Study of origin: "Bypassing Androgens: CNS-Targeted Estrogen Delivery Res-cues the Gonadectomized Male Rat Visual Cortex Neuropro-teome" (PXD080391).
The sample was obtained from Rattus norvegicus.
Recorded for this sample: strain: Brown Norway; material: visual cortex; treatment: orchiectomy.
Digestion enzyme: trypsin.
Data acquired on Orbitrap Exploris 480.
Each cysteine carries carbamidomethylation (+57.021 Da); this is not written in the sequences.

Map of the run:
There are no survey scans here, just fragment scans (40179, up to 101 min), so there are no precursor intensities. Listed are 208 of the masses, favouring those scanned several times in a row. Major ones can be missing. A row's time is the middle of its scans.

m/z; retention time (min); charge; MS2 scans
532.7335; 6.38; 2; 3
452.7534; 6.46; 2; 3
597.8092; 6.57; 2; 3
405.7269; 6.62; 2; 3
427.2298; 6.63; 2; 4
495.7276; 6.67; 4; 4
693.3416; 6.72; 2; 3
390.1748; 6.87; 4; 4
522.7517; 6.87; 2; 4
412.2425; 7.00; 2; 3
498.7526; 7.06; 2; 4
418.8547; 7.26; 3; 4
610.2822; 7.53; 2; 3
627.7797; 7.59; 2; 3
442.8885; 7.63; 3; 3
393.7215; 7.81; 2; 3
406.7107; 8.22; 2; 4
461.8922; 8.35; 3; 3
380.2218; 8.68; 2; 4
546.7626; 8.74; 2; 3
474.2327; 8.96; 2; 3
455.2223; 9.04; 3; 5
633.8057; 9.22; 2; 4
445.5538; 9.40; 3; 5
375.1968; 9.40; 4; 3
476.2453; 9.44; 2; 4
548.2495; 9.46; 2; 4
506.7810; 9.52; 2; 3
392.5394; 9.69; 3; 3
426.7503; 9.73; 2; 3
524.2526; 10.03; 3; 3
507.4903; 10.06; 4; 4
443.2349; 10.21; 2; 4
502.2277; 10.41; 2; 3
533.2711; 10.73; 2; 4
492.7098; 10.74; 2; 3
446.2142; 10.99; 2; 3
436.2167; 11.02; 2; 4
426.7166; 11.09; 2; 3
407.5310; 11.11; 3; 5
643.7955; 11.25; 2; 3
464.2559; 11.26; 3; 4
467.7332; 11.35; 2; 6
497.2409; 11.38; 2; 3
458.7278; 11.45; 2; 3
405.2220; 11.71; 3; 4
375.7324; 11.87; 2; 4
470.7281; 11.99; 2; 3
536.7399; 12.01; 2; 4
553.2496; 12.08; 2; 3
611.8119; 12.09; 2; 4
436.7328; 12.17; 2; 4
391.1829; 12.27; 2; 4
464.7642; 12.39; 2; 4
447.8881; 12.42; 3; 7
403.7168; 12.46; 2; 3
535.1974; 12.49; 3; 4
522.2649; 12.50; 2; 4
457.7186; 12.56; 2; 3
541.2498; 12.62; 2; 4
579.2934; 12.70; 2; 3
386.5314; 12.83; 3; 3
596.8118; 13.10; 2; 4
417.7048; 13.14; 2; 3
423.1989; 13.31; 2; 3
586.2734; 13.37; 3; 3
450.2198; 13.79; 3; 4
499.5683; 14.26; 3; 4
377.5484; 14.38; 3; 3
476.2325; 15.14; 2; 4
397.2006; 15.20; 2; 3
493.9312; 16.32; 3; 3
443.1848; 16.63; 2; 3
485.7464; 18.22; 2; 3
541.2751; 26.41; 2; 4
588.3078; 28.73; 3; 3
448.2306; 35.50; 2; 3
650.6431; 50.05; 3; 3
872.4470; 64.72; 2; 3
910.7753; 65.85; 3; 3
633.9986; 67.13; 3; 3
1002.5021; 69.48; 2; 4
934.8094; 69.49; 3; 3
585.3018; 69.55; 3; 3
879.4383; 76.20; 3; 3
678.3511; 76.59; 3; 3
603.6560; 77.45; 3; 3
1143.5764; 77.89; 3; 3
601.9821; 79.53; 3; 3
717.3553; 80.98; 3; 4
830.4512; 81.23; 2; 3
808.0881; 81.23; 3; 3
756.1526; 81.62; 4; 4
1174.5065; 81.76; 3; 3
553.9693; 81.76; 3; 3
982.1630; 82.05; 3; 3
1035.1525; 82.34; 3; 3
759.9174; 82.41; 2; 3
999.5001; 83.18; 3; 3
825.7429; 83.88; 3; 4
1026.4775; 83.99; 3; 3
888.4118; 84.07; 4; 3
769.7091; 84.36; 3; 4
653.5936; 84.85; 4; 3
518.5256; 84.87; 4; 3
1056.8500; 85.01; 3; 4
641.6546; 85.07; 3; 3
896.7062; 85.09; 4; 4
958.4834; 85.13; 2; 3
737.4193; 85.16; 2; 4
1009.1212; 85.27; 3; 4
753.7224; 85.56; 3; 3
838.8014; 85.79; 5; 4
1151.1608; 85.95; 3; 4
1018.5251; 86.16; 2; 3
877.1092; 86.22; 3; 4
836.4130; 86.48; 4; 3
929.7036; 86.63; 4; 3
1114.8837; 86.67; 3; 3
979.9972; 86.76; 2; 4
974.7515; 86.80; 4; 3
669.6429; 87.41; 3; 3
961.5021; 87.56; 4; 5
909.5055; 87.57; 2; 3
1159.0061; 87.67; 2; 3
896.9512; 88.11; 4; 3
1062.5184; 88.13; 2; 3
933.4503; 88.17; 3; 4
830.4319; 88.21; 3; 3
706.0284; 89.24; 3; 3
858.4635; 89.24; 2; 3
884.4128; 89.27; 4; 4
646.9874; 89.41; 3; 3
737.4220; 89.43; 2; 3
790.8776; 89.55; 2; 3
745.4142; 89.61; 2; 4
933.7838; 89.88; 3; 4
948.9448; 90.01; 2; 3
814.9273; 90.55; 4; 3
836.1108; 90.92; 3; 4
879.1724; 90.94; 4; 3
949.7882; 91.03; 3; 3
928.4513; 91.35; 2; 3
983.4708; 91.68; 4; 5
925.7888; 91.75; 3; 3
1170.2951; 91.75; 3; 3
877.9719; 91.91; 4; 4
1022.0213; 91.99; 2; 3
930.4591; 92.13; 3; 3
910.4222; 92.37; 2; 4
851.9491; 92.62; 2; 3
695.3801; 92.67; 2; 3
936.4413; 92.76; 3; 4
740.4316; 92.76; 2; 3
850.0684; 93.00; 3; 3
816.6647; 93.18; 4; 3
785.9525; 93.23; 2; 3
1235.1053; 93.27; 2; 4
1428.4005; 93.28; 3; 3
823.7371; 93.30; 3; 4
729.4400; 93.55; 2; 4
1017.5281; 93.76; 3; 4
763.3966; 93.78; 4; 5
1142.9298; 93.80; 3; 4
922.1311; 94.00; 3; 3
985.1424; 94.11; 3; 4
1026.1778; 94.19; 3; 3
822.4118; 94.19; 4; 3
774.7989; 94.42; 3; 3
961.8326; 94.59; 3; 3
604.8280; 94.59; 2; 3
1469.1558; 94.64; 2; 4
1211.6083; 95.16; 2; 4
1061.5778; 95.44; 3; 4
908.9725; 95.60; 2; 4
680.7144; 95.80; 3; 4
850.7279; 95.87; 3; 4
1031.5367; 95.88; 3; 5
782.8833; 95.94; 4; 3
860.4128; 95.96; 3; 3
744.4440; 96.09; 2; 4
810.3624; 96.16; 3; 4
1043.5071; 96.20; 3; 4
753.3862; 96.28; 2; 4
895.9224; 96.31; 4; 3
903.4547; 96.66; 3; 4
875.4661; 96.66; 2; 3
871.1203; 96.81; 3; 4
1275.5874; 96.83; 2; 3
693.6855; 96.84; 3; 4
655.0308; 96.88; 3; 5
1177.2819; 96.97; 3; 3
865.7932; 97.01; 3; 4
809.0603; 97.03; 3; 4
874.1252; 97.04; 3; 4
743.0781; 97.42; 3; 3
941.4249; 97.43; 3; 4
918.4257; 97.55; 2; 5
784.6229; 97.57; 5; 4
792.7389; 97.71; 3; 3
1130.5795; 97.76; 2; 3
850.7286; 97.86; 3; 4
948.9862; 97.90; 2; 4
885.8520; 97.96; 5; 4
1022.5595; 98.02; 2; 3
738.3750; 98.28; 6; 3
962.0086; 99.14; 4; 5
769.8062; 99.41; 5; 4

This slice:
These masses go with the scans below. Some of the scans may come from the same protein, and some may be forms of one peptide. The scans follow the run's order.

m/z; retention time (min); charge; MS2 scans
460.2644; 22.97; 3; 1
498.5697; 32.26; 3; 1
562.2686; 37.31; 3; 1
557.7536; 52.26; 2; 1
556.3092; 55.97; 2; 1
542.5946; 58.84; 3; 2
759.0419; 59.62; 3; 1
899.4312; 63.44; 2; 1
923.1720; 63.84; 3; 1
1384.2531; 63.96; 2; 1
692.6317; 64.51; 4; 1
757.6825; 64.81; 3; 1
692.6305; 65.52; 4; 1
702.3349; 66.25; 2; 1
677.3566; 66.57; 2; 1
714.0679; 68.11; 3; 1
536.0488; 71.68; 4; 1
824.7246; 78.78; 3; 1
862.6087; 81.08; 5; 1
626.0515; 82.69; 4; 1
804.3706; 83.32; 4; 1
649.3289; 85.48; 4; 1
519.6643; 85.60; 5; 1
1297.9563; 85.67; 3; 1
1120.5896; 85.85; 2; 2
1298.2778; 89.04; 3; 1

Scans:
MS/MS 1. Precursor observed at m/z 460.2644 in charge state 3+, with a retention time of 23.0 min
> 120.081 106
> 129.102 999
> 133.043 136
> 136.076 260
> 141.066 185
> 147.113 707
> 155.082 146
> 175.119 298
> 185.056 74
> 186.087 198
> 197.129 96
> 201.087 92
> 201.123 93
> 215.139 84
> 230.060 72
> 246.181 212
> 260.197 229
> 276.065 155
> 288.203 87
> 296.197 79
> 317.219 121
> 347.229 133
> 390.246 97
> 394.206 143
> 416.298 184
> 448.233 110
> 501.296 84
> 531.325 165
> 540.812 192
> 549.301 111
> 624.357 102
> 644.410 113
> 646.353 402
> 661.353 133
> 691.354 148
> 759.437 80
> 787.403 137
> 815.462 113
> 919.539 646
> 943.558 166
Best match: ANLHKEQQLGLK - 0.99
Source protein: COP9 signalosome subunit 7A (Cops7a, A0A8I5ZU93)
Annotation:
> 120.081 106 (none)
> 129.102 999 (y1-18)
> 133.043 136 (none)
> 136.076 260 (none)
> 141.066 185 (none)
> 147.113 707 (y1)
> 155.082 146 (none)
> 175.119 298 (none)
> 185.056 74 (none)
> 186.087 198 (b2)
> 197.129 96 (none)
> 201.087 92 (none)
> 201.123 93 (none)
> 215.139 84 (none)
> 230.060 72 (none)
> 246.181 212 (none)
> 260.197 229 (y2)
> 276.065 155 (none)
> 288.203 87 (none)
> 296.197 79 (none)
> 317.219 121 (y3)
> 347.229 133 (none)
> 390.246 97 (none)
> 394.206 143 (none)
> 416.298 184 (none)
> 448.233 110 (none)
> 501.296 84 (none)
> 531.325 165 (none)
> 540.812 192 (y9^2)
> 549.301 111 (none)
> 624.357 102 (none)
> 644.410 113 (none)
> 646.353 402 (none)
> 661.353 133 (none)
> 691.354 148 (none)
> 759.437 80 (none)
> 787.403 137 (none)
> 815.462 113 (y7)
> 919.539 646 (none)
> 943.558 166 (y8)

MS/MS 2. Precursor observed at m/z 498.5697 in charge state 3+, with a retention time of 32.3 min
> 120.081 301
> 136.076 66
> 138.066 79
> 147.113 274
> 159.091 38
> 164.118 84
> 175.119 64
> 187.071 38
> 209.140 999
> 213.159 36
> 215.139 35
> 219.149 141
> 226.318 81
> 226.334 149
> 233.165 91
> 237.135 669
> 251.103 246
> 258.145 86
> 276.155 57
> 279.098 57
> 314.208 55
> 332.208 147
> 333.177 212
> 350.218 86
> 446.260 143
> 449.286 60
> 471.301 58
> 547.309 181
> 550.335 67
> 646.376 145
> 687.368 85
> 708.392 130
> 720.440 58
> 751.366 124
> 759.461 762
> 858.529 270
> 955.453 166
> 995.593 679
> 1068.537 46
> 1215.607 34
Best match: DYFISCPGRGHGK - 0.90
Source protein: Hemopexin (Hpx, P20059)
Annotation:
> 120.081 301 (imm(F))
> 136.076 66 (imm(Y))
> 138.066 79 (none)
> 147.113 274 (y1)
> 159.091 38 (none)
> 164.118 84 (none)
> 175.119 64 (none)
> 187.071 38 (none)
> 209.140 999 (none)
> 213.159 36 (none)
> 215.139 35 (none)
> 219.149 141 (none)
> 226.318 81 (none)
> 226.334 149 (none)
> 233.165 91 (none)
> 237.135 669 (none)
> 251.103 246 (a2)
> 258.145 86 (none)
> 276.155 57 (none)
> 279.098 57 (b2)
> 314.208 55 (none)
> 332.208 147 (none)
> 333.177 212 (none)
> 350.218 86 (none)
> 446.260 143 (none)
> 449.286 60 (none)
> 471.301 58 (none)
> 547.309 181 (none)
> 550.335 67 (none)
> 646.376 145 (none)
> 687.368 85 (none)
> 708.392 130 (y7)
> 720.440 58 (none)
> 751.366 124 (none)
> 759.461 762 (none)
> 858.529 270 (none)
> 955.453 166 (y9)
> 995.593 679 (none)
> 1068.537 46 (y10)
> 1215.607 34 (y11)
Looks chimeric with: HVLVTLGEK [z=2] - b2 237.14, y2 276.16, y3 333.18, b3 350.22, y4 446.26, b4 449.29, y5 547.31, b5 550.34, y6 646.38, b7 720.44, y7 759.46, y8 858.53

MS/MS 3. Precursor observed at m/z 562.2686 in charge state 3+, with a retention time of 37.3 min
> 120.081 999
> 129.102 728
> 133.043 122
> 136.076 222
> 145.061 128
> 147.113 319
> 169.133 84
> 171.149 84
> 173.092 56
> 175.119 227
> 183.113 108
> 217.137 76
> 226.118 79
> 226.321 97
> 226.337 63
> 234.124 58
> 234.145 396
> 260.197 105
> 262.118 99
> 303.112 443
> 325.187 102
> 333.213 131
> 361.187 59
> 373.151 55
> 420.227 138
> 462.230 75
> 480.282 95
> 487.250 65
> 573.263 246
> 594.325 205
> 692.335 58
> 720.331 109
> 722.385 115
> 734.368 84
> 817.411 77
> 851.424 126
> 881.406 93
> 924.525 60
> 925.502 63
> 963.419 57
Best match: GSDKGQFNEQNFVSK - 0.99
Source protein: 3-oxoacyl-[acyl-carrier-protein] synthase, mitochondrial (Oxsm, G3V6R7)
Annotation:
> 120.081 999 (imm(F))
> 129.102 728 (y1-18)
> 133.043 122 (none)
> 136.076 222 (none)
> 145.061 128 (b2)
> 147.113 319 (y1)
> 169.133 84 (none)
> 171.149 84 (none)
> 173.092 56 (none)
> 175.119 227 (none)
> 183.113 108 (none)
> 217.137 76 (none)
> 226.118 79 (none)
> 226.321 97 (none)
> 226.337 63 (none)
> 234.124 58 (internal-FN-28)
> 234.145 396 (y2)
> 260.197 105 (none)
> 262.118 99 (internal-FN)
> 303.112 443 (none)
> 325.187 102 (none)
> 333.213 131 (y3)
> 361.187 59 (internal-NFV)
> 373.151 55 (none)
> 420.227 138 (none)
> 462.230 75 (none)
> 480.282 95 (y4)
> 487.250 65 (none)
> 573.263 246 (b6)
> 594.325 205 (y5)
> 692.335 58 (a7)
> 720.331 109 (b7)
> 722.385 115 (y6)
> 734.368 84 (none)
> 817.411 77 (none)
> 851.424 126 (y7)
> 881.406 93 (none)
> 924.525 60 (none)
> 925.502 63 (none)
> 963.419 57 (b9)

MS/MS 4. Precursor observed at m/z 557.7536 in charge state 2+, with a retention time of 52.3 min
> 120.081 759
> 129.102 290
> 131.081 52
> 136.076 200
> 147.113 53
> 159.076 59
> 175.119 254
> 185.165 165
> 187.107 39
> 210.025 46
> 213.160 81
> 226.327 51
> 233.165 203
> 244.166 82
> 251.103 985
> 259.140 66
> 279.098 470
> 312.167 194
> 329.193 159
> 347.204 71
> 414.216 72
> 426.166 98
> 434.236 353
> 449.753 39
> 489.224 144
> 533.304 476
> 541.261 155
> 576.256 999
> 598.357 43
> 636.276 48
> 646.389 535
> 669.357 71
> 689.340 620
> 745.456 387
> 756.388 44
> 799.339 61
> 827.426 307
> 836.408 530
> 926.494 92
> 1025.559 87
Compared with scan 2, this peptide measures about 379.19 Da lighter. Recurring here: scan 2's b2. Shifted by that mass: that scan's y7 to 329.19 (y3 here), y9 to 576.26 (y5 here), y10 to 689.34 (y6 here), y11 to 836.41 (y7 here).
Best match: DYFISCPGR - 0.99
Source protein: Hemopexin (Hpx, P20059)
Annotation:
> 120.081 759 (imm(F))
> 129.102 290 (none)
> 131.081 52 (none)
> 136.076 200 (imm(Y))
> 147.113 53 (none)
> 159.076 59 (none)
> 175.119 254 (y1)
> 185.165 165 (none)
> 187.107 39 (none)
> 210.025 46 (none)
> 213.160 81 (none)
> 226.327 51 (none)
> 233.165 203 (none)
> 244.166 82 (none)
> 251.103 985 (a2)
> 259.140 66 (none)
> 279.098 470 (b2)
> 312.167 194 (y3-17)
> 329.193 159 (y3)
> 347.204 71 (none)
> 414.216 72 (none)
> 426.166 98 (b3)
> 434.236 353 (none)
> 449.753 39 (none)
> 489.224 144 (y4)
> 533.304 476 (none)
> 541.261 155 (none)
> 576.256 999 (y5)
> 598.357 43 (none)
> 636.276 48 (none)
> 646.389 535 (none)
> 669.357 71 (none)
> 689.340 620 (y6)
> 745.456 387 (none)
> 756.388 44 (none)
> 799.339 61 (none)
> 827.426 307 (none)
> 836.408 530 (y7)
> 926.494 92 (none)
> 1025.559 87 (none)

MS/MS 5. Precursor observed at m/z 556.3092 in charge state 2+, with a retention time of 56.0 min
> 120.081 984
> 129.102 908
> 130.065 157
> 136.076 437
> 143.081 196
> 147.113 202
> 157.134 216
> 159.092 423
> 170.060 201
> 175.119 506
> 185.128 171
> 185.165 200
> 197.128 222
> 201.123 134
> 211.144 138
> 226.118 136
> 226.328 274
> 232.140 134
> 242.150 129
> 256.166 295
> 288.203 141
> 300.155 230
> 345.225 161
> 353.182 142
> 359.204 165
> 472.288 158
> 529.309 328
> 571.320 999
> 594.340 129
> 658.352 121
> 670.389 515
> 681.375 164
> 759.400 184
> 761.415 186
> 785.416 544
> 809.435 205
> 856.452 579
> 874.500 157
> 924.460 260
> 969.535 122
Best match: AALADVPELGR - 0.99
Source protein: 1,4-alpha-glucan branching enzyme (Gbe1, A0A0G2JTB2)
Annotation:
> 120.081 984 (none)
> 129.102 908 (none)
> 130.065 157 (none)
> 136.076 437 (none)
> 143.081 196 (b2)
> 147.113 202 (none)
> 157.134 216 (none)
> 159.092 423 (none)
> 170.060 201 (none)
> 175.119 506 (y1)
> 185.128 171 (none)
> 185.165 200 (none)
> 197.128 222 (none)
> 201.123 134 (none)
> 211.144 138 (none)
> 226.118 136 (none)
> 226.328 274 (none)
> 232.140 134 (y2)
> 242.150 129 (none)
> 256.166 295 (b3)
> 288.203 141 (none)
> 300.155 230 (internal-LAD)
> 345.225 161 (y3)
> 353.182 142 (none)
> 359.204 165 (none)
> 472.288 158 (none)
> 529.309 328 (none)
> 571.320 999 (y5)
> 594.340 129 (none)
> 658.352 121 (none)
> 670.389 515 (y6)
> 681.375 164 (none)
> 759.400 184 (none)
> 761.415 186 (none)
> 785.416 544 (y7)
> 809.435 205 (none)
> 856.452 579 (y8)
> 874.500 157 (none)
> 924.460 260 (none)
> 969.535 122 (y9)

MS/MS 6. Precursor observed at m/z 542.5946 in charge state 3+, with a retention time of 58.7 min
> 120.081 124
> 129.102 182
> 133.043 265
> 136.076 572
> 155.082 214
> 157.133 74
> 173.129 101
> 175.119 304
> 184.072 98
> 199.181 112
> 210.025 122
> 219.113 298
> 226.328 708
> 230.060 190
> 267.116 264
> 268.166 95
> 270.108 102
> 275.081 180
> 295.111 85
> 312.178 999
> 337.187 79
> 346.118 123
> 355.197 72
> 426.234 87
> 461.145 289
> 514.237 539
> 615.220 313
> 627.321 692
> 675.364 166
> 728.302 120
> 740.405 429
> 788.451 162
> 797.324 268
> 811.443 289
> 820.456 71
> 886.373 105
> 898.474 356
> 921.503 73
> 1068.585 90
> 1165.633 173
Best match: CNADPGLSALLSDHR - 0.99
Source protein: Hemopexin (Hpx, P20059)
Annotation:
> 120.081 124 (none)
> 129.102 182 (none)
> 133.043 265 (a1)
> 136.076 572 (none)
> 155.082 214 (internal-PG)
> 157.133 74 (none)
> 173.129 101 (none)
> 175.119 304 (y1)
> 184.072 98 (none)
> 199.181 112 (none)
> 210.025 122 (none)
> 219.113 298 (none)
> 226.328 708 (none)
> 230.060 190 (none)
> 267.116 264 (none)
> 268.166 95 (internal-PGL)
> 270.108 102 (internal-DPG)
> 275.081 180 (b2)
> 295.111 85 (none)
> 312.178 999 (y2)
> 337.187 79 (none)
> 346.118 123 (b3)
> 355.197 72 (internal-PGLS)
> 426.234 87 (internal-PGLSA)
> 461.145 289 (b4)
> 514.237 539 (y4)
> 615.220 313 (b6)
> 627.321 692 (y5)
> 675.364 166 (none)
> 728.302 120 (b7)
> 740.405 429 (y6)
> 788.451 162 (none)
> 797.324 268 (b8-18)
> 811.443 289 (y7)
> 820.456 71 (none)
> 886.373 105 (b9)
> 898.474 356 (y8)
> 921.503 73 (none)
> 1068.585 90 (y10)
> 1165.633 173 (y11)

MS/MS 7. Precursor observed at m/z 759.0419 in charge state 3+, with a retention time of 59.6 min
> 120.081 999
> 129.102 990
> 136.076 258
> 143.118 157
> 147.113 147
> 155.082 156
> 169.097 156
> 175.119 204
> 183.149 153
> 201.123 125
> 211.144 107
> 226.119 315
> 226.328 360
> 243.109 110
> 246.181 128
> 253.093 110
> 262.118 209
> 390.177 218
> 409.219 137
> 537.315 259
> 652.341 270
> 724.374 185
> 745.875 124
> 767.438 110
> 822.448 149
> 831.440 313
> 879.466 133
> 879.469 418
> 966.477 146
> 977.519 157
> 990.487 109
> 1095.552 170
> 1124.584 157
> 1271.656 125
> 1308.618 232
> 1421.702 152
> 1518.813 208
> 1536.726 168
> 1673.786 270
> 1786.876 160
Best match: FNQVLHDIGENEGGIDKFSR - 0.99
Source protein: 1,4-alpha-glucan branching enzyme (Gbe1, A0A0G2JTB2)
Annotation:
> 120.081 999 (imm(F))
> 129.102 990 (none)
> 136.076 258 (none)
> 143.118 157 (none)
> 147.113 147 (none)
> 155.082 156 (none)
> 169.097 156 (none)
> 175.119 204 (y1)
> 183.149 153 (none)
> 201.123 125 (none)
> 211.144 107 (none)
> 226.119 315 (none)
> 226.328 360 (none)
> 243.109 110 (internal-NQ)
> 246.181 128 (none)
> 253.093 110 (internal-HD)
> 262.118 209 (b2)
> 390.177 218 (b3)
> 409.219 137 (y3)
> 537.315 259 (y4)
> 652.341 270 (y5)
> 724.374 185 (none)
> 745.875 124 (none)
> 767.438 110 (none)
> 822.448 149 (y7)
> 831.440 313 (none)
> 879.466 133 (none)
> 879.469 418 (y8)
> 966.477 146 (none)
> 977.519 157 (none)
> 990.487 109 (none)
> 1095.552 170 (none)
> 1124.584 157 (none)
> 1271.656 125 (none)
> 1308.618 232 (y12)
> 1421.702 152 (y13)
> 1518.813 208 (none)
> 1536.726 168 (y14)
> 1673.786 270 (y15)
> 1786.876 160 (y16)

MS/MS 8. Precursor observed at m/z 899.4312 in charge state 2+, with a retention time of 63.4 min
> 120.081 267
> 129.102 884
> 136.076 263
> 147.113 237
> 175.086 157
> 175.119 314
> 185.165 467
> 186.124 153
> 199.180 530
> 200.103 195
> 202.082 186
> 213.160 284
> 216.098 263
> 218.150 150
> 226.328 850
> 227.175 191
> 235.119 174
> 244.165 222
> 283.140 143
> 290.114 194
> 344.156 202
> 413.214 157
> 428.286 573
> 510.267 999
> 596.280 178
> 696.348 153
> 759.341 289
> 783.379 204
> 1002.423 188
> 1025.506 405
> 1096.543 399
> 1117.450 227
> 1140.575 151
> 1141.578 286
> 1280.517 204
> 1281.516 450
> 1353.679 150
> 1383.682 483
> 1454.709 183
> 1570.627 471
Best match: SGAQATWAELSWPHEK - 0.99
Source protein: Hemopexin (Hpx, P20059)
Annotation:
> 120.081 267 (none)
> 129.102 884 (y1-18)
> 136.076 263 (none)
> 147.113 237 (y1)
> 175.086 157 (none)
> 175.119 314 (none)
> 185.165 467 (none)
> 186.124 153 (none)
> 199.180 530 (none)
> 200.103 195 (none)
> 202.082 186 (none)
> 213.160 284 (none)
> 216.098 263 (b3)
> 218.150 150 (none)
> 226.328 850 (none)
> 227.175 191 (none)
> 235.119 174 (none)
> 244.165 222 (none)
> 283.140 143 (none)
> 290.114 194 (none)
> 344.156 202 (b4)
> 413.214 157 (y3)
> 428.286 573 (none)
> 510.267 999 (y4)
> 596.280 178 (none)
> 696.348 153 (y5)
> 759.341 289 (none)
> 783.379 204 (y6)
> 1002.423 188 (none)
> 1025.506 405 (y8)
> 1096.543 399 (y9)
> 1117.450 227 (none)
> 1140.575 151 (none)
> 1141.578 286 (none)
> 1280.517 204 (none)
> 1281.516 450 (none)
> 1353.679 150 (none)
> 1383.682 483 (y11)
> 1454.709 183 (y12)
> 1570.627 471 (none)

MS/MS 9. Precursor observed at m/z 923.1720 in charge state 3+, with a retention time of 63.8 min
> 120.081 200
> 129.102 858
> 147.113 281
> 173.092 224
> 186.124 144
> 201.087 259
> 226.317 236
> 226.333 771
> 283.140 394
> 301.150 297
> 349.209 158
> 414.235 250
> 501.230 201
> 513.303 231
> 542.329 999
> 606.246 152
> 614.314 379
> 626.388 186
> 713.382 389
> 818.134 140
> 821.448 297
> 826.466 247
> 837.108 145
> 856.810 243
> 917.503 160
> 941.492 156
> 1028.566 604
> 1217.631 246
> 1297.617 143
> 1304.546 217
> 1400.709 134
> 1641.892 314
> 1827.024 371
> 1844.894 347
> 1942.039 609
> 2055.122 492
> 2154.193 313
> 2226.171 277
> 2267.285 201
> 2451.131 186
Best match: EAATAVAVLLWAM(ox)VARAGGAGAGAAAGVLR - 0.45
Source protein: Ryanodine receptor 1 (Ryr1, F1LMY4), if the peptide is right
Annotation:
> 120.081 200 (none)
> 129.102 858 (none)
> 147.113 281 (none)
> 173.092 224 (a2)
> 186.124 144 (none)
> 201.087 259 (b2)
> 226.317 236 (none)
> 226.333 771 (none)
> 283.140 394 (none)
> 301.150 297 (none)
> 349.209 158 (none)
> 414.235 250 (none)
> 501.230 201 (none)
> 513.303 231 (none)
> 542.329 999 (none)
> 606.246 152 (none)
> 614.314 379 (b7)
> 626.388 186 (none)
> 713.382 389 (b8)
> 818.134 140 (none)
> 821.448 297 (none)
> 826.466 247 (b9)
> 837.108 145 (none)
> 856.810 243 (none)
> 917.503 160 (parent-17^3)
> 941.492 156 (none)
> 1028.566 604 (none)
> 1217.631 246 (none)
> 1297.617 143 (none)
> 1304.546 217 (none)
> 1400.709 134 (none)
> 1641.892 314 (none)
> 1827.024 371 (none)
> 1844.894 347 (none)
> 1942.039 609 (y21)
> 2055.122 492 (y22)
> 2154.193 313 (y23)
> 2226.171 277 (none)
> 2267.285 201 (none)
> 2451.131 186 (none)

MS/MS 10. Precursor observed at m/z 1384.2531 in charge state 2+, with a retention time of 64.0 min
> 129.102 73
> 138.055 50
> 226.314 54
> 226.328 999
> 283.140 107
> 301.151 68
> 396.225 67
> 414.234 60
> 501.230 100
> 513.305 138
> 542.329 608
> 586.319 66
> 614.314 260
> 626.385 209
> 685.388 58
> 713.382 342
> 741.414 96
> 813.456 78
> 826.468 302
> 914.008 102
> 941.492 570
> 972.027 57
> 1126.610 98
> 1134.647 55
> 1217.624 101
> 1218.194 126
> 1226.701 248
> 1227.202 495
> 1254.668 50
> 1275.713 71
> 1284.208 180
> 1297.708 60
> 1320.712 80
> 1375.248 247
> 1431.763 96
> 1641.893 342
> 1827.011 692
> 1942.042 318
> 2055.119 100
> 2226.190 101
Best match: EAATAVAVLLWAM(ox)VARAGGAGAGAAAGVLR - 0.60
Source protein: Ryanodine receptor 1 (Ryr1, F1LMY4), if the peptide is right
Annotation:
> 129.102 73 (none)
> 138.055 50 (none)
> 226.314 54 (none)
> 226.328 999 (none)
> 283.140 107 (none)
> 301.151 68 (none)
> 396.225 67 (none)
> 414.234 60 (none)
> 501.230 100 (none)
> 513.305 138 (none)
> 542.329 608 (none)
> 586.319 66 (a7)
> 614.314 260 (b7)
> 626.385 209 (none)
> 685.388 58 (a8)
> 713.382 342 (b8)
> 741.414 96 (none)
> 813.456 78 (none)
> 826.468 302 (b9)
> 914.008 102 (none)
> 941.492 570 (none)
> 972.027 57 (none)
> 1126.610 98 (none)
> 1134.647 55 (none)
> 1217.624 101 (none)
> 1218.194 126 (none)
> 1226.701 248 (none)
> 1227.202 495 (none)
> 1254.668 50 (none)
> 1275.713 71 (y28-17^2)
> 1284.208 180 (y28^2)
> 1297.708 60 (none)
> 1320.712 80 (none)
> 1375.248 247 (parent-18^2)
> 1431.763 96 (none)
> 1641.893 342 (none)
> 1827.011 692 (none)
> 1942.042 318 (y21)
> 2055.119 100 (y22)
> 2226.190 101 (none)

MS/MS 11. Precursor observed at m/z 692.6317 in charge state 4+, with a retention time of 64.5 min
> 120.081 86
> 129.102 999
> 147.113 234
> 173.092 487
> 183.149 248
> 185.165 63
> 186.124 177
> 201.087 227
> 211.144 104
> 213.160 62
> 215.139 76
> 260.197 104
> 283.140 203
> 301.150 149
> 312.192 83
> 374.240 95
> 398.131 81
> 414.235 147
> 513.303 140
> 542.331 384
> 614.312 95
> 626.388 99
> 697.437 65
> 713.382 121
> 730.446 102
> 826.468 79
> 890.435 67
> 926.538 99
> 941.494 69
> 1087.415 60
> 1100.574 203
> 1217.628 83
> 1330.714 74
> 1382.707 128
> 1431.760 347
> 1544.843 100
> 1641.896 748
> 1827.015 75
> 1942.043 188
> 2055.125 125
Best match: EAATAVAVLLWAM(ox)VARAGGAGAGAAAGVLR - 0.50
Source protein: Ryanodine receptor 1 (Ryr1, F1LMY4), if the peptide is right
Annotation:
> 120.081 86 (none)
> 129.102 999 (none)
> 147.113 234 (none)
> 173.092 487 (a2)
> 183.149 248 (none)
> 185.165 63 (none)
> 186.124 177 (none)
> 201.087 227 (b2)
> 211.144 104 (none)
> 213.160 62 (none)
> 215.139 76 (none)
> 260.197 104 (none)
> 283.140 203 (none)
> 301.150 149 (none)
> 312.192 83 (none)
> 374.240 95 (none)
> 398.131 81 (none)
> 414.235 147 (none)
> 513.303 140 (none)
> 542.331 384 (none)
> 614.312 95 (b7)
> 626.388 99 (none)
> 697.437 65 (none)
> 713.382 121 (b8)
> 730.446 102 (none)
> 826.468 79 (b9)
> 890.435 67 (none)
> 926.538 99 (none)
> 941.494 69 (none)
> 1087.415 60 (none)
> 1100.574 203 (none)
> 1217.628 83 (none)
> 1330.714 74 (none)
> 1382.707 128 (none)
> 1431.760 347 (none)
> 1544.843 100 (none)
> 1641.896 748 (none)
> 1827.015 75 (none)
> 1942.043 188 (y21)
> 2055.125 125 (y22)

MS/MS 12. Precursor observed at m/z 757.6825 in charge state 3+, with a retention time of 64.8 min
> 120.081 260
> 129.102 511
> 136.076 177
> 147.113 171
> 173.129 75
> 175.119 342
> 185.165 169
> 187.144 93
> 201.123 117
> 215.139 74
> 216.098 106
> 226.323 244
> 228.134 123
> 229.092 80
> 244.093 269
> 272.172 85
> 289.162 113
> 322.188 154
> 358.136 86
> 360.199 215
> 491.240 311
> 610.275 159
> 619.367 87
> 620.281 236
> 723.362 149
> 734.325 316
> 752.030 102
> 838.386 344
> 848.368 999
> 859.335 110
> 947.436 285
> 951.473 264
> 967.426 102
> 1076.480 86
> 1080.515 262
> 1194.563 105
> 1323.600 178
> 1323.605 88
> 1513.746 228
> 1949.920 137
Best match: no confident match

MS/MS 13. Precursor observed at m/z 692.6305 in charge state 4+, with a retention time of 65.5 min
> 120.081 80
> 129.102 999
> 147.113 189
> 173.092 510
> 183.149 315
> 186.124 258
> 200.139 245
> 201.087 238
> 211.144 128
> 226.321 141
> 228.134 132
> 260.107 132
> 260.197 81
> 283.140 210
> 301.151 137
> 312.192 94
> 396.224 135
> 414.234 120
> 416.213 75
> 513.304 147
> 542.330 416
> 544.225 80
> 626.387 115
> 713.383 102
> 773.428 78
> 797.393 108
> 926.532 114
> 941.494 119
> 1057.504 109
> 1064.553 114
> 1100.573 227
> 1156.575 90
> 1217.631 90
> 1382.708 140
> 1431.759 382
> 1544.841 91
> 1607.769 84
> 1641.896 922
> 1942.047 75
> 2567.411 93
Best match: EAATAVAVLLWAM(ox)VARAGGAGAGAAAGVLR - 0.45
Source protein: Ryanodine receptor 1 (Ryr1, F1LMY4), if the peptide is right
Annotation:
> 120.081 80 (none)
> 129.102 999 (none)
> 147.113 189 (none)
> 173.092 510 (a2)
> 183.149 315 (none)
> 186.124 258 (none)
> 200.139 245 (none)
> 201.087 238 (b2)
> 211.144 128 (none)
> 226.321 141 (none)
> 228.134 132 (none)
> 260.107 132 (none)
> 260.197 81 (none)
> 283.140 210 (none)
> 301.151 137 (none)
> 312.192 94 (none)
> 396.224 135 (none)
> 414.234 120 (none)
> 416.213 75 (none)
> 513.304 147 (none)
> 542.330 416 (none)
> 544.225 80 (none)
> 626.387 115 (none)
> 713.383 102 (b8)
> 773.428 78 (none)
> 797.393 108 (none)
> 926.532 114 (none)
> 941.494 119 (none)
> 1057.504 109 (none)
> 1064.553 114 (none)
> 1100.573 227 (none)
> 1156.575 90 (none)
> 1217.631 90 (none)
> 1382.708 140 (none)
> 1431.759 382 (none)
> 1544.841 91 (none)
> 1607.769 84 (none)
> 1641.896 922 (none)
> 1942.047 75 (y21)
> 2567.411 93 (y28)

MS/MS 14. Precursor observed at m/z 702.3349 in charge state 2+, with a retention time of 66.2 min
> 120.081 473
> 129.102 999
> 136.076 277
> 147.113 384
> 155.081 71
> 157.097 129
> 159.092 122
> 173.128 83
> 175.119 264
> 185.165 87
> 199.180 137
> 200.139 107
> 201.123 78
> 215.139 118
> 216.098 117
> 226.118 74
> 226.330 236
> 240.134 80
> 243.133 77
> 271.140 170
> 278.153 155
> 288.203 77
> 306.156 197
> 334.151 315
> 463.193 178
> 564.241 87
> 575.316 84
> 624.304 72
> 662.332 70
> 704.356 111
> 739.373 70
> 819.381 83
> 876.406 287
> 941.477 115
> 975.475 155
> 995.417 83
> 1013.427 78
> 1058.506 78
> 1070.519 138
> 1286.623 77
Best match: unknown

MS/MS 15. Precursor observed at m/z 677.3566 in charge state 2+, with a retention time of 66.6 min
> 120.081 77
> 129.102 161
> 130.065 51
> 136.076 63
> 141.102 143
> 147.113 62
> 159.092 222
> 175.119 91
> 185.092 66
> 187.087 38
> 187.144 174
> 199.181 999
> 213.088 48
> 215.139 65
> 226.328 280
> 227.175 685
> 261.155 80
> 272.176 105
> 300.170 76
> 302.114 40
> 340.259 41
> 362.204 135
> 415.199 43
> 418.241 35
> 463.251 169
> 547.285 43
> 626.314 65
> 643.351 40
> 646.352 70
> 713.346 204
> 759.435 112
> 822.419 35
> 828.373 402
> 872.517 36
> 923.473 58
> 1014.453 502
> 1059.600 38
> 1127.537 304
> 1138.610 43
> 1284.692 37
Best match: LIIWDSYTTNK - 0.99
Source protein: Guanine nucleotide-binding protein G(I)/G(S)/G(T) subunit beta-1 (Gnb1, P54311) (or a close relative)
Annotation:
> 120.081 77 (none)
> 129.102 161 (y1-18)
> 130.065 51 (none)
> 136.076 63 (imm(Y))
> 141.102 143 (none)
> 147.113 62 (y1)
> 159.092 222 (imm(W))
> 175.119 91 (none)
> 185.092 66 (none)
> 187.087 38 (none)
> 187.144 174 (none)
> 199.181 999 (a2)
> 213.088 48 (none)
> 215.139 65 (none)
> 226.328 280 (none)
> 227.175 685 (b2)
> 261.155 80 (y2)
> 272.176 105 (internal-IW-28)
> 300.170 76 (internal-IW)
> 302.114 40 (internal-WD)
> 340.259 41 (b3)
> 362.204 135 (y3)
> 415.199 43 (internal-IWD)
> 418.241 35 (none)
> 463.251 169 (y4)
> 547.285 43 (none)
> 626.314 65 (y5)
> 643.351 40 (none)
> 646.352 70 (none)
> 713.346 204 (y6)
> 759.435 112 (none)
> 822.419 35 (none)
> 828.373 402 (y7)
> 872.517 36 (none)
> 923.473 58 (none)
> 1014.453 502 (y8)
> 1059.600 38 (none)
> 1127.537 304 (y9)
> 1138.610 43 (none)
> 1284.692 37 (none)

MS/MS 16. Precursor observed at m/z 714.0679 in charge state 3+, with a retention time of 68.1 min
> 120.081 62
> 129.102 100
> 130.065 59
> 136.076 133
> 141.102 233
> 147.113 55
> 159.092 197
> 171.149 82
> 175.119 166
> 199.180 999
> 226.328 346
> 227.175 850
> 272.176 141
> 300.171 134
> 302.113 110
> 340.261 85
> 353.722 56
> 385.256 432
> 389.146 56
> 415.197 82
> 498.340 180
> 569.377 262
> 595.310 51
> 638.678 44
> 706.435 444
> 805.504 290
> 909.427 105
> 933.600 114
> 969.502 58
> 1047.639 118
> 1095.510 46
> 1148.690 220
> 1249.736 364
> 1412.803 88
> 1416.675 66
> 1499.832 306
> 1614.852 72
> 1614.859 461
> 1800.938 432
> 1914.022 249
Relative to scan 15, the neutral mass is about 786.48 Da heavier. The peaks in common include that scan's b2 and b3. Shifted by that mass: that scan's y1 to 933.60 (y8 here), y2 to 1047.64 (y9 here), y3 to 1148.69 (y10 here), y4 to 1249.74 (y11 here), y5 to 1412.80 (y12 here).
Best match: LIIWDSYTTNKVHAIPLR - 0.99
Source protein: Guanine nucleotide-binding protein G(I)/G(S)/G(T) subunit beta-1 (Gnb1, P54311) (or a close relative)
Annotation:
> 120.081 62 (none)
> 129.102 100 (none)
> 130.065 59 (none)
> 136.076 133 (imm(Y))
> 141.102 233 (none)
> 147.113 55 (none)
> 159.092 197 (imm(W))
> 171.149 82 (none)
> 175.119 166 (y1)
> 199.180 999 (a2)
> 226.328 346 (none)
> 227.175 850 (b2)
> 272.176 141 (internal-IW-28)
> 300.171 134 (internal-IW)
> 302.113 110 (internal-WD)
> 340.261 85 (b3)
> 353.722 56 (y6^2)
> 385.256 432 (y3)
> 389.146 56 (internal-WDS)
> 415.197 82 (internal-IWD)
> 498.340 180 (y4)
> 569.377 262 (y5)
> 595.310 51 (none)
> 638.678 44 (y16^3)
> 706.435 444 (y6)
> 805.504 290 (y7)
> 909.427 105 (none)
> 933.600 114 (y8)
> 969.502 58 (none)
> 1047.639 118 (y9)
> 1095.510 46 (none)
> 1148.690 220 (y10)
> 1249.736 364 (y11)
> 1412.803 88 (y12)
> 1416.675 66 (none)
> 1499.832 306 (y13)
> 1614.852 72 (none)
> 1614.859 461 (y14)
> 1800.938 432 (y15)
> 1914.022 249 (y16)

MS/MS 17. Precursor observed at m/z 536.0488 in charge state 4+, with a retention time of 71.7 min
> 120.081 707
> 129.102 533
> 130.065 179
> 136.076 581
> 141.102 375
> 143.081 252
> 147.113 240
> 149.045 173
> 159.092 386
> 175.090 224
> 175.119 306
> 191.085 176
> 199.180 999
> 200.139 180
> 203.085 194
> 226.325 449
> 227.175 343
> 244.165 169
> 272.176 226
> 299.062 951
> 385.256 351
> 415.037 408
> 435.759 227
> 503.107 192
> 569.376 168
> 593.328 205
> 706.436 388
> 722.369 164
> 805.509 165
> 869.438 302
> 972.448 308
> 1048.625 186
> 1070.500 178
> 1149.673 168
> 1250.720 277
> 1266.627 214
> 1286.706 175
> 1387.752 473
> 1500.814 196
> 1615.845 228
Compared with scan 16, this peptide measures about 0.98 Da heavier. The peaks in common include that scan's b2, y1, y3, y5, y6 and y7. Shifted by that mass: scan 16's y9 to 1048.63, y10 to 1149.67, y11 to 1250.72, y13 to 1500.81, y14 to 1615.85.
Best match: LIIWDSYTTN(deam)KVHAIPLR - 0.98
Source protein: Guanine nucleotide-binding protein G(I)/G(S)/G(T) subunit beta-1 (Gnb1, P54311) (or a close relative)
Annotation:
> 120.081 707 (none)
> 129.102 533 (none)
> 130.065 179 (none)
> 136.076 581 (imm(Y))
> 141.102 375 (none)
> 143.081 252 (none)
> 147.113 240 (none)
> 149.045 173 (none)
> 159.092 386 (imm(W))
> 175.090 224 (none)
> 175.119 306 (y1)
> 191.085 176 (none)
> 199.180 999 (a2)
> 200.139 180 (none)
> 203.085 194 (none)
> 226.325 449 (none)
> 227.175 343 (b2)
> 244.165 169 (none)
> 272.176 226 (none)
> 299.062 951 (none)
> 385.256 351 (y3)
> 415.037 408 (none)
> 435.759 227 (none)
> 503.107 192 (none)
> 569.376 168 (y5)
> 593.328 205 (none)
> 706.436 388 (y6)
> 722.369 164 (none)
> 805.509 165 (y7)
> 869.438 302 (none)
> 972.448 308 (none)
> 1048.625 186 (y9)
> 1070.500 178 (none)
> 1149.673 168 (y10)
> 1250.720 277 (y11)
> 1266.627 214 (none)
> 1286.706 175 (none)
> 1387.752 473 (none)
> 1500.814 196 (y13)
> 1615.845 228 (y14)

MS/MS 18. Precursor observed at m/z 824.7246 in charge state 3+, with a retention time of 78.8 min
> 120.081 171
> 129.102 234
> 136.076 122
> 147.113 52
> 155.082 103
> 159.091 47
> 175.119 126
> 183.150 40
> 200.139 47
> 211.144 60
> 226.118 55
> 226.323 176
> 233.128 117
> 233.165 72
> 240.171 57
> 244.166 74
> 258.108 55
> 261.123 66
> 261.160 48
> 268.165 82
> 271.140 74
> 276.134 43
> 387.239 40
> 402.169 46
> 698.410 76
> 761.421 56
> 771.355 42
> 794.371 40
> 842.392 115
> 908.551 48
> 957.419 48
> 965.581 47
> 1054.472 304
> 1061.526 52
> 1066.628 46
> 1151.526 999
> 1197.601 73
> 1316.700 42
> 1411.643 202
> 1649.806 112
Best match: LFQEEFPGIPYPPDAAVECHR - 0.90
Source protein: Hemopexin (Hpx, P20059)
Annotation:
> 120.081 171 (imm(F))
> 129.102 234 (none)
> 136.076 122 (imm(Y))
> 147.113 52 (none)
> 155.082 103 (internal-PG)
> 159.091 47 (none)
> 175.119 126 (y1)
> 183.150 40 (internal-IP-28)
> 200.139 47 (none)
> 211.144 60 (internal-IP)
> 226.118 55 (none)
> 226.323 176 (none)
> 233.128 117 (internal-PY-28)
> 233.165 72 (a2)
> 240.171 57 (none)
> 244.166 74 (none)
> 258.108 55 (internal-QE)
> 261.123 66 (internal-PY)
> 261.160 48 (b2)
> 268.165 82 (internal-PGI)
> 271.140 74 (none)
> 276.134 43 (internal-FQ)
> 387.239 40 (none)
> 402.169 46 (none)
> 698.410 76 (none)
> 761.421 56 (none)
> 771.355 42 (y6)
> 794.371 40 (b6)
> 842.392 115 (y7)
> 908.551 48 (none)
> 957.419 48 (y8)
> 965.581 47 (none)
> 1054.472 304 (y9)
> 1061.526 52 (b9)
> 1066.628 46 (none)
> 1151.526 999 (y10)
> 1197.601 73 (none)
> 1316.700 42 (none)
> 1411.643 202 (y12)
> 1649.806 112 (none)
Looks chimeric with: GVNIGGAGSYIYEKPPTEAPQVTGPIEVPVVR [z=4] - b3 271.14, y8 908.55, y9 965.58, y10 1066.63

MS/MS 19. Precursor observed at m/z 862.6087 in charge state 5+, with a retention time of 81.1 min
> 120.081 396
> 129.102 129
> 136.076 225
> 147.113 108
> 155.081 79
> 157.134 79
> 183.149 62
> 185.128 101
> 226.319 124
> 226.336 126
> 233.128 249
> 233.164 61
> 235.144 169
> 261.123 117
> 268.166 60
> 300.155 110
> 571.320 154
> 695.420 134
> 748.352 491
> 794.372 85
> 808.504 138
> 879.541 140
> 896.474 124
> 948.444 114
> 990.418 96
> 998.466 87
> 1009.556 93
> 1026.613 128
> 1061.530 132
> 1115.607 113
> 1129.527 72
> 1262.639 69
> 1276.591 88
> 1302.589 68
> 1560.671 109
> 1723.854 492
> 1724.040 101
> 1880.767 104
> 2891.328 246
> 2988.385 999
Relative to scan 18, the neutral mass is about 1836.86 Da heavier. Shared peaks include scan 18's b6 and b9. Shifted by that mass: that scan's y9 to 2891.33 (y25 here), y10 to 2988.39 (y26 here).
Best match: LFQEEFPGIPYPPDAAVECHRGECQSEGVLFFQGNRK - 0.60
Source protein: Hemopexin (Hpx, P20059), if the peptide is right
Annotation:
> 120.081 396 (imm(F))
> 129.102 129 (y1-18)
> 136.076 225 (imm(Y))
> 147.113 108 (y1)
> 155.081 79 (none)
> 157.134 79 (none)
> 183.149 62 (none)
> 185.128 101 (none)
> 226.319 124 (none)
> 226.336 126 (none)
> 233.128 249 (none)
> 233.164 61 (a2)
> 235.144 169 (none)
> 261.123 117 (none)
> 268.166 60 (internal-PGI)
> 300.155 110 (none)
> 571.320 154 (none)
> 695.420 134 (none)
> 748.352 491 (none)
> 794.372 85 (b6)
> 808.504 138 (none)
> 879.541 140 (none)
> 896.474 124 (y7)
> 948.444 114 (b8)
> 990.418 96 (none)
> 998.466 87 (none)
> 1009.556 93 (y8)
> 1026.613 128 (none)
> 1061.530 132 (b9)
> 1115.607 113 (none)
> 1129.527 72 (none)
> 1262.639 69 (none)
> 1276.591 88 (none)
> 1302.589 68 (none)
> 1560.671 109 (none)
> 1723.854 492 (none)
> 1724.040 101 (none)
> 1880.767 104 (none)
> 2891.328 246 (y25)
> 2988.385 999 (y26)
Looks chimeric with: LADIDKDGMLDDEEFALANHLIK [z=3] - b2 185.13, b3 300.16, y6 695.42, y7 808.50, y8 879.54, y9 1026.61, b12 1302.59, b14 1560.67

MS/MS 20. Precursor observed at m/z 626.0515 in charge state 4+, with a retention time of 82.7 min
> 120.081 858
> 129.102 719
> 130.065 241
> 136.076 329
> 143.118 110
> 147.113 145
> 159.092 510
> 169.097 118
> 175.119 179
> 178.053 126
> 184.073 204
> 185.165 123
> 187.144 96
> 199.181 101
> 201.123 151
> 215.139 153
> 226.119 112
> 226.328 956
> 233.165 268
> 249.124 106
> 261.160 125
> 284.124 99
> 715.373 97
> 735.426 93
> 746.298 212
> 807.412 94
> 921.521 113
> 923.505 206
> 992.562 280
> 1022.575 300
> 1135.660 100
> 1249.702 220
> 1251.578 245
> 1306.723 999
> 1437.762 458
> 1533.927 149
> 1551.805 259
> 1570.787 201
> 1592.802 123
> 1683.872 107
Best match: EFKDEDWNMGNIVYTLTNRR - 0.90
Source protein: 1,4-alpha-glucan branching enzyme (Gbe1, A0A0G2JTB2)
Annotation:
> 120.081 858 (imm(F))
> 129.102 719 (none)
> 130.065 241 (none)
> 136.076 329 (imm(Y))
> 143.118 110 (none)
> 147.113 145 (none)
> 159.092 510 (imm(W))
> 169.097 118 (none)
> 175.119 179 (y1)
> 178.053 126 (none)
> 184.073 204 (none)
> 185.165 123 (none)
> 187.144 96 (internal-TL-28)
> 199.181 101 (none)
> 201.123 151 (none)
> 215.139 153 (internal-TL)
> 226.119 112 (none)
> 226.328 956 (none)
> 233.165 268 (none)
> 249.124 106 (a2)
> 261.160 125 (none)
> 284.124 99 (none)
> 715.373 97 (none)
> 735.426 93 (none)
> 746.298 212 (b6-18)
> 807.412 94 (none)
> 921.521 113 (none)
> 923.505 206 (y7)
> 992.562 280 (none)
> 1022.575 300 (y8)
> 1135.660 100 (y9)
> 1249.702 220 (y10)
> 1251.578 245 (none)
> 1306.723 999 (y11)
> 1437.762 458 (y12)
> 1533.927 149 (none)
> 1551.805 259 (y13)
> 1570.787 201 (none)
> 1592.802 123 (none)
> 1683.872 107 (none)

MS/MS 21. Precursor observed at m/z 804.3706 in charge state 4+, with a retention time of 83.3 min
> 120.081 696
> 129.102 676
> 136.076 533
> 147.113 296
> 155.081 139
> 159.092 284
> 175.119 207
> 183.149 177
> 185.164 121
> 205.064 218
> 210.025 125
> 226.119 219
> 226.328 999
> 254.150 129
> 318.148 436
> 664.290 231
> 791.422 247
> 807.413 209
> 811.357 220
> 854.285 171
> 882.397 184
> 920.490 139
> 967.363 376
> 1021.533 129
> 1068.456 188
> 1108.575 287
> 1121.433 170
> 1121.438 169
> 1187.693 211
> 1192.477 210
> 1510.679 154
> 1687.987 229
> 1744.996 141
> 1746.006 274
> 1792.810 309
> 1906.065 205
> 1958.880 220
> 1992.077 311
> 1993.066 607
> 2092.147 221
Best match: DGWHSWPIAHHWPQGPSAVDAAFSWDEK - 0.90
Source protein: Hemopexin (Hpx, P20059)
Annotation:
> 120.081 696 (imm(F))
> 129.102 676 (y1-18)
> 136.076 533 (none)
> 147.113 296 (y1)
> 155.081 139 (none)
> 159.092 284 (imm(W))
> 175.119 207 (none)
> 183.149 177 (none)
> 185.164 121 (none)
> 205.064 218 (none)
> 210.025 125 (none)
> 226.119 219 (none)
> 226.328 999 (none)
> 254.150 129 (none)
> 318.148 436 (none)
> 664.290 231 (y5)
> 791.422 247 (none)
> 807.413 209 (none)
> 811.357 220 (y6)
> 854.285 171 (none)
> 882.397 184 (y7)
> 920.490 139 (none)
> 967.363 376 (none)
> 1021.533 129 (none)
> 1068.456 188 (y9)
> 1108.575 287 (none)
> 1121.433 170 (none)
> 1121.438 169 (none)
> 1187.693 211 (none)
> 1192.477 210 (none)
> 1510.679 154 (b12)
> 1687.987 229 (none)
> 1744.996 141 (none)
> 1746.006 274 (none)
> 1792.810 309 (b15)
> 1906.065 205 (none)
> 1958.880 220 (b17-18)
> 1992.077 311 (none)
> 1993.066 607 (none)
> 2092.147 221 (none)

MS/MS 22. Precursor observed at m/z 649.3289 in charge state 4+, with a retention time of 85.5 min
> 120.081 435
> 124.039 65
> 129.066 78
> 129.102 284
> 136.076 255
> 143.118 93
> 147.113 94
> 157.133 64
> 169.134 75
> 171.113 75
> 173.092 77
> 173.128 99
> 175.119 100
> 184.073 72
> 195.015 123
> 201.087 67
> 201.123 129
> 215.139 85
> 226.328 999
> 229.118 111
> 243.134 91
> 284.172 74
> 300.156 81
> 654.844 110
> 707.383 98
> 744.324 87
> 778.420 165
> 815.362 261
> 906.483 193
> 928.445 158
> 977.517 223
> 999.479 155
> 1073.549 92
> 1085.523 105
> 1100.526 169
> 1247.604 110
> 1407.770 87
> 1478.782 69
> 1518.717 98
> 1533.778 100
Best match: GATGHLLGAAGAVEAAFTALACYHHK - 0.99
Source protein: 3-oxoacyl-[acyl-carrier-protein] synthase, mitochondrial (Oxsm, G3V6R7)
Annotation:
> 120.081 435 (imm(F))
> 124.039 65 (none)
> 129.066 78 (b2)
> 129.102 284 (y1-18)
> 136.076 255 (imm(Y))
> 143.118 93 (internal-LG-28)
> 147.113 94 (y1)
> 157.133 64 (none)
> 169.134 75 (none)
> 171.113 75 (internal-LG)
> 173.092 77 (internal-AT)
> 173.128 99 (none)
> 175.119 100 (none)
> 184.073 72 (none)
> 195.015 123 (none)
> 201.087 67 (internal-EA)
> 201.123 129 (internal-VE-28)
> 215.139 85 (none)
> 226.328 999 (none)
> 229.118 111 (internal-VE)
> 243.134 91 (none)
> 284.172 74 (y2)
> 300.156 81 (internal-AVE)
> 654.844 110 (none)
> 707.383 98 (b8)
> 744.324 87 (y5)
> 778.420 165 (b9)
> 815.362 261 (y6)
> 906.483 193 (b11)
> 928.445 158 (y7)
> 977.517 223 (b12)
> 999.479 155 (y8)
> 1073.549 92 (none)
> 1085.523 105 (none)
> 1100.526 169 (y9)
> 1247.604 110 (y10)
> 1407.770 87 (none)
> 1478.782 69 (none)
> 1518.717 98 (y13)
> 1533.778 100 (none)

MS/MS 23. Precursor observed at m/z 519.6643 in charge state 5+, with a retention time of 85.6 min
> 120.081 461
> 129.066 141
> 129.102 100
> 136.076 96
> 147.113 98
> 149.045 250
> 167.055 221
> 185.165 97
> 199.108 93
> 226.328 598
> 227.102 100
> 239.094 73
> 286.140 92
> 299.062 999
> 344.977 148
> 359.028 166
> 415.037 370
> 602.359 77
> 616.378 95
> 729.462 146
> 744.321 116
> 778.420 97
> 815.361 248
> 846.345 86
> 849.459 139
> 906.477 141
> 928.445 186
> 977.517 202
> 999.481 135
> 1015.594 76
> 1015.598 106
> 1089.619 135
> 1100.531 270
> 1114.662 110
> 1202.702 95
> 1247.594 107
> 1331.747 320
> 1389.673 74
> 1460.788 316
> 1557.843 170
The same neutral mass as scan 22, at another charge and at about the same time. Recurring here: scan 22's b12, y1, y5, y6, y7, y8, y9 and y10.
Best match: GATGHLLGAAGAVEAAFTALACYHHK - 0.99
Source protein: 3-oxoacyl-[acyl-carrier-protein] synthase, mitochondrial (Oxsm, G3V6R7)
Annotation:
> 120.081 461 (imm(F))
> 129.066 141 (b2)
> 129.102 100 (y1-18)
> 136.076 96 (imm(Y))
> 147.113 98 (y1)
> 149.045 250 (none)
> 167.055 221 (none)
> 185.165 97 (none)
> 199.108 93 (none)
> 226.328 598 (none)
> 227.102 100 (none)
> 239.094 73 (none)
> 286.140 92 (none)
> 299.062 999 (none)
> 344.977 148 (none)
> 359.028 166 (none)
> 415.037 370 (none)
> 602.359 77 (none)
> 616.378 95 (none)
> 729.462 146 (none)
> 744.321 116 (y5)
> 778.420 97 (b9)
> 815.361 248 (y6)
> 846.345 86 (none)
> 849.459 139 (b10)
> 906.477 141 (b11)
> 928.445 186 (y7)
> 977.517 202 (b12)
> 999.481 135 (y8)
> 1015.594 76 (none)
> 1015.598 106 (none)
> 1089.619 135 (none)
> 1100.531 270 (y9)
> 1114.662 110 (none)
> 1202.702 95 (none)
> 1247.594 107 (y10)
> 1331.747 320 (none)
> 1389.673 74 (y12)
> 1460.788 316 (none)
> 1557.843 170 (none)

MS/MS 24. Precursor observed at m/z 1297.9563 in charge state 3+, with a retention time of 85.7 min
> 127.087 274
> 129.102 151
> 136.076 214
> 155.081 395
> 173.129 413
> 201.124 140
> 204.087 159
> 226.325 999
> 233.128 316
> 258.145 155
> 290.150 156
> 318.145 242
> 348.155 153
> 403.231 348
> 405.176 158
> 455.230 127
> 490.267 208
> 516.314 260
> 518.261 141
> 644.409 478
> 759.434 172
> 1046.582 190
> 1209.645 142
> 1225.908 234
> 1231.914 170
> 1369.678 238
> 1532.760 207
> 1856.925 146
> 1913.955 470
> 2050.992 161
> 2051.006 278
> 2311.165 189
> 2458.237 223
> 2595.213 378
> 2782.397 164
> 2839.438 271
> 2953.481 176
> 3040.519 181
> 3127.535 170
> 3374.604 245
Best match: SLGPYSCSSNGPNLFFIHGPNLYCYSSIDKLNAAK - 0.99
Source protein: Hemopexin (Hpx, P20059)
Annotation:
> 127.087 274 (internal-GP-28)
> 129.102 151 (y1-18)
> 136.076 214 (imm(Y))
> 155.081 395 (internal-GP)
> 173.129 413 (a2)
> 201.124 140 (b2)
> 204.087 159 (none)
> 226.325 999 (none)
> 233.128 316 (none)
> 258.145 155 (b3)
> 290.150 156 (none)
> 318.145 242 (internal-GPY)
> 348.155 153 (internal-PYS)
> 403.231 348 (y4)
> 405.176 158 (internal-GPYS)
> 455.230 127 (none)
> 490.267 208 (a5)
> 516.314 260 (y5)
> 518.261 141 (b5)
> 644.409 478 (y6)
> 759.434 172 (y7)
> 1046.582 190 (y10)
> 1209.645 142 (y11)
> 1225.908 234 (none)
> 1231.914 170 (none)
> 1369.678 238 (y12)
> 1532.760 207 (y13)
> 1856.925 146 (y16)
> 1913.955 470 (y17)
> 2050.992 161 (none)
> 2051.006 278 (y18)
> 2311.165 189 (y20)
> 2458.237 223 (y21)
> 2595.213 378 (none)
> 2782.397 164 (y24)
> 2839.438 271 (y25)
> 2953.481 176 (y26)
> 3040.519 181 (y27)
> 3127.535 170 (y28)
> 3374.604 245 (y30)

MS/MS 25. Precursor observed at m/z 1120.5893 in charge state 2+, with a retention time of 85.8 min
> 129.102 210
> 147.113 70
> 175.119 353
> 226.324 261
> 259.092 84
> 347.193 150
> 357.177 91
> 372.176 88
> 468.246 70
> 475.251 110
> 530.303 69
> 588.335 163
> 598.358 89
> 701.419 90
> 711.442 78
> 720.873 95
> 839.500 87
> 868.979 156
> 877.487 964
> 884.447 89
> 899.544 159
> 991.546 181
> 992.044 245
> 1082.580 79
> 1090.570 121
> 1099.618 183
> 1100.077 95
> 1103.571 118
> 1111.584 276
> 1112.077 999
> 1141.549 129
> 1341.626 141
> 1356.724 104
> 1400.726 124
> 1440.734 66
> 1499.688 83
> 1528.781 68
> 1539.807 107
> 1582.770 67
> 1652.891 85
Best match: (ac)-SELDQLRQEAEQLKNQIR - 0.99
Source protein: Guanine nucleotide-binding protein G(I)/G(S)/G(T) subunit beta-1 (Gnb1, P54311)
Annotation:
> 129.102 210 (none)
> 147.113 70 (none)
> 175.119 353 (y1)
> 226.324 261 (none)
> 259.092 84 (b2)
> 347.193 150 (none)
> 357.177 91 (internal-LDQ)
> 372.176 88 (b3)
> 468.246 70 (none)
> 475.251 110 (none)
> 530.303 69 (y4)
> 588.335 163 (none)
> 598.358 89 (none)
> 701.419 90 (none)
> 711.442 78 (none)
> 720.873 95 (none)
> 839.500 87 (none)
> 868.979 156 (y14-17^2)
> 877.487 964 (y14^2)
> 884.447 89 (b7)
> 899.544 159 (y7)
> 991.546 181 (y16^2)
> 992.044 245 (y16^2 13C)
> 1082.580 79 (none)
> 1090.570 121 (none)
> 1099.618 183 (y9)
> 1100.077 95 (none)
> 1103.571 118 (none)
> 1111.584 276 (parent-18^2)
> 1112.077 999 (parent-17^2)
> 1141.549 129 (b9)
> 1341.626 141 (b11)
> 1356.724 104 (y11)
> 1400.726 124 (none)
> 1440.734 66 (none)
> 1499.688 83 (none)
> 1528.781 68 (none)
> 1539.807 107 (none)
> 1582.770 67 (b13)
> 1652.891 85 (none)
Looks chimeric with: KLENLLQGGEVEEVILQAEK [z=2] - y1 147.11, y3 347.19, y4 475.25, y5 588.34, b5 598.36, y6 701.42, b6 711.44, b7 839.50, b10 1082.58, y13 1400.73, y14 1528.78

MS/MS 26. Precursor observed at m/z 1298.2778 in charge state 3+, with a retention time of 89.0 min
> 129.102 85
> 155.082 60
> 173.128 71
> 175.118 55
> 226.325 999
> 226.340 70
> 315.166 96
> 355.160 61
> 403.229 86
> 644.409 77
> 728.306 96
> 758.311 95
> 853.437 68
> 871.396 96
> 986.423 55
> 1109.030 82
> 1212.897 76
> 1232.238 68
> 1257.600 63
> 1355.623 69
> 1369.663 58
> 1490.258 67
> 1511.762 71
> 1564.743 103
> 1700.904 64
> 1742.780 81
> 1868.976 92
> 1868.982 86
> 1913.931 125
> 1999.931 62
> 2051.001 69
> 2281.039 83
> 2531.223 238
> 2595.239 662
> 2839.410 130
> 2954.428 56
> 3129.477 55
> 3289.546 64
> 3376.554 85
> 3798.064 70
Against scan 24, this peptide measures about 0.96 Da heavier. Shared peaks include that scan's y4, y6, y12, y17, y18 and y25. Moved by the same mass: that scan's y26 to 2954.43.
Best match: SLGPYSCSSN(deam)GPNLFFIHGPNLYCYSSIDKLNAAK - 0.50
Source protein: Hemopexin (Hpx, P20059), if the peptide is right
Annotation:
> 129.102 85 (y1-18)
> 155.082 60 (none)
> 173.128 71 (a2)
> 175.118 55 (none)
> 226.325 999 (none)
> 226.340 70 (none)
> 315.166 96 (none)
> 355.160 61 (none)
> 403.229 86 (y4)
> 644.409 77 (y6)
> 728.306 96 (none)
> 758.311 95 (none)
> 853.437 68 (none)
> 871.396 96 (none)
> 986.423 55 (none)
> 1109.030 82 (none)
> 1212.897 76 (none)
> 1232.238 68 (none)
> 1257.600 63 (none)
> 1355.623 69 (none)
> 1369.663 58 (y12)
> 1490.258 67 (none)
> 1511.762 71 (none)
> 1564.743 103 (y28^2)
> 1700.904 64 (none)
> 1742.780 81 (none)
> 1868.976 92 (none)
> 1868.982 86 (none)
> 1913.931 125 (y17)
> 1999.931 62 (none)
> 2051.001 69 (y18)
> 2281.039 83 (none)
> 2531.223 238 (none)
> 2595.239 662 (none)
> 2839.410 130 (y25)
> 2954.428 56 (y26)
> 3129.477 55 (none)
> 3289.546 64 (none)
> 3376.554 85 (none)
> 3798.064 70 (none)

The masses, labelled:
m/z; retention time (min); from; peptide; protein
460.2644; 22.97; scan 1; ANLHKEQQLGLK; Cops7a
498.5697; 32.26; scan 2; DYFISCPGRGHGK; Hpx
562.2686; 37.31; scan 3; GSDKGQFNEQNFVSK; Oxsm
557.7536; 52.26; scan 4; DYFISCPGR; Hpx
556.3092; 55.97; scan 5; AALADVPELGR; Gbe1
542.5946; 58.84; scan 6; CNADPGLSALLSDHR; Hpx
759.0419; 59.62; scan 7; FNQVLHDIGENEGGIDKFSR; Gbe1
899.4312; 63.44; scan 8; SGAQATWAELSWPHEK; Hpx
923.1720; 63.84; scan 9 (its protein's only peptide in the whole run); EAATAVAVLLWAM(ox)VARAGGAGAGAAAGVLR (only a guess); Ryr1, if the peptide is right (rests on one peptide)
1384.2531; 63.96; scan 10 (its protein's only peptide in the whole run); EAATAVAVLLWAM(ox)VARAGGAGAGAAAGVLR (uncertain); Ryr1, if the peptide is right (rests on one peptide)
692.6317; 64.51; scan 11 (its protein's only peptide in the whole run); EAATAVAVLLWAM(ox)VARAGGAGAGAAAGVLR (only a guess); Ryr1, if the peptide is right (rests on one peptide)
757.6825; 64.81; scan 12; unassigned; -
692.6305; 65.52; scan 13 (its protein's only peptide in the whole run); EAATAVAVLLWAM(ox)VARAGGAGAGAAAGVLR (only a guess); Ryr1, if the peptide is right (rests on one peptide)
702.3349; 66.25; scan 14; unassigned; -
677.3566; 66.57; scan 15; LIIWDSYTTNK; Gnb1 (or a close relative)
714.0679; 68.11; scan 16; LIIWDSYTTNKVHAIPLR; Gnb1 (or a close relative)
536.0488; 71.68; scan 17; LIIWDSYTTN(deam)KVHAIPLR; Gnb1 (or a close relative)
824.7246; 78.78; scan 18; LFQEEFPGIPYPPDAAVECHR; Hpx
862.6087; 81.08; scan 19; LFQEEFPGIPYPPDAAVECHRGECQSEGVLFFQGNRK (uncertain); Hpx, if the peptide is right
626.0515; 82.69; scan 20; EFKDEDWNMGNIVYTLTNRR; Gbe1
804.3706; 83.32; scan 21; DGWHSWPIAHHWPQGPSAVDAAFSWDEK; Hpx
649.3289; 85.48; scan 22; GATGHLLGAAGAVEAAFTALACYHHK; Oxsm
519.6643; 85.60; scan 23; GATGHLLGAAGAVEAAFTALACYHHK; Oxsm
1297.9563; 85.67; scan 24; SLGPYSCSSNGPNLFFIHGPNLYCYSSIDKLNAAK; Hpx
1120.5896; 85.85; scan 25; (ac)-SELDQLRQEAEQLKNQIR; Gnb1
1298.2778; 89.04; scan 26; SLGPYSCSSN(deam)GPNLFFIHGPNLYCYSSIDKLNAAK (uncertain); Hpx, if the peptide is right

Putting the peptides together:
- Scans 2, 4, 6, 8, 18, 21 and 24: 7 peptides of Hemopexin (Hpx, P20059). These scans cover residues 130-150, 225-237, 255-269, 288-315, 385-400 and 410-444 of its 460 residues. Scans 19 and 26 may belong here too.
- Scans 3, 22 and 23: 2 peptides of 3-oxoacyl-[acyl-carrier-protein] synthase, mitochondrial (Oxsm, G3V6R7). These scans cover residues 92-106 and 378-403 of its 456 residues.
- Scans 5, 7 and 20: 3 peptides of 1,4-alpha-glucan branching enzyme (Gbe1, A0A0G2JTB2). These scans cover residues 20-30, 52-71 and 449-468 of its 727 residues.
- Scans 15, 16, 17 and 25: 3 peptides of Guanine nucleotide-binding protein G(I)/G(S)/G(T) subunit beta-1 (Gnb1, P54311). These scans cover residues 2-19 and 79-96 of its 340 residues. 2 of the peptides could also come from a close relative.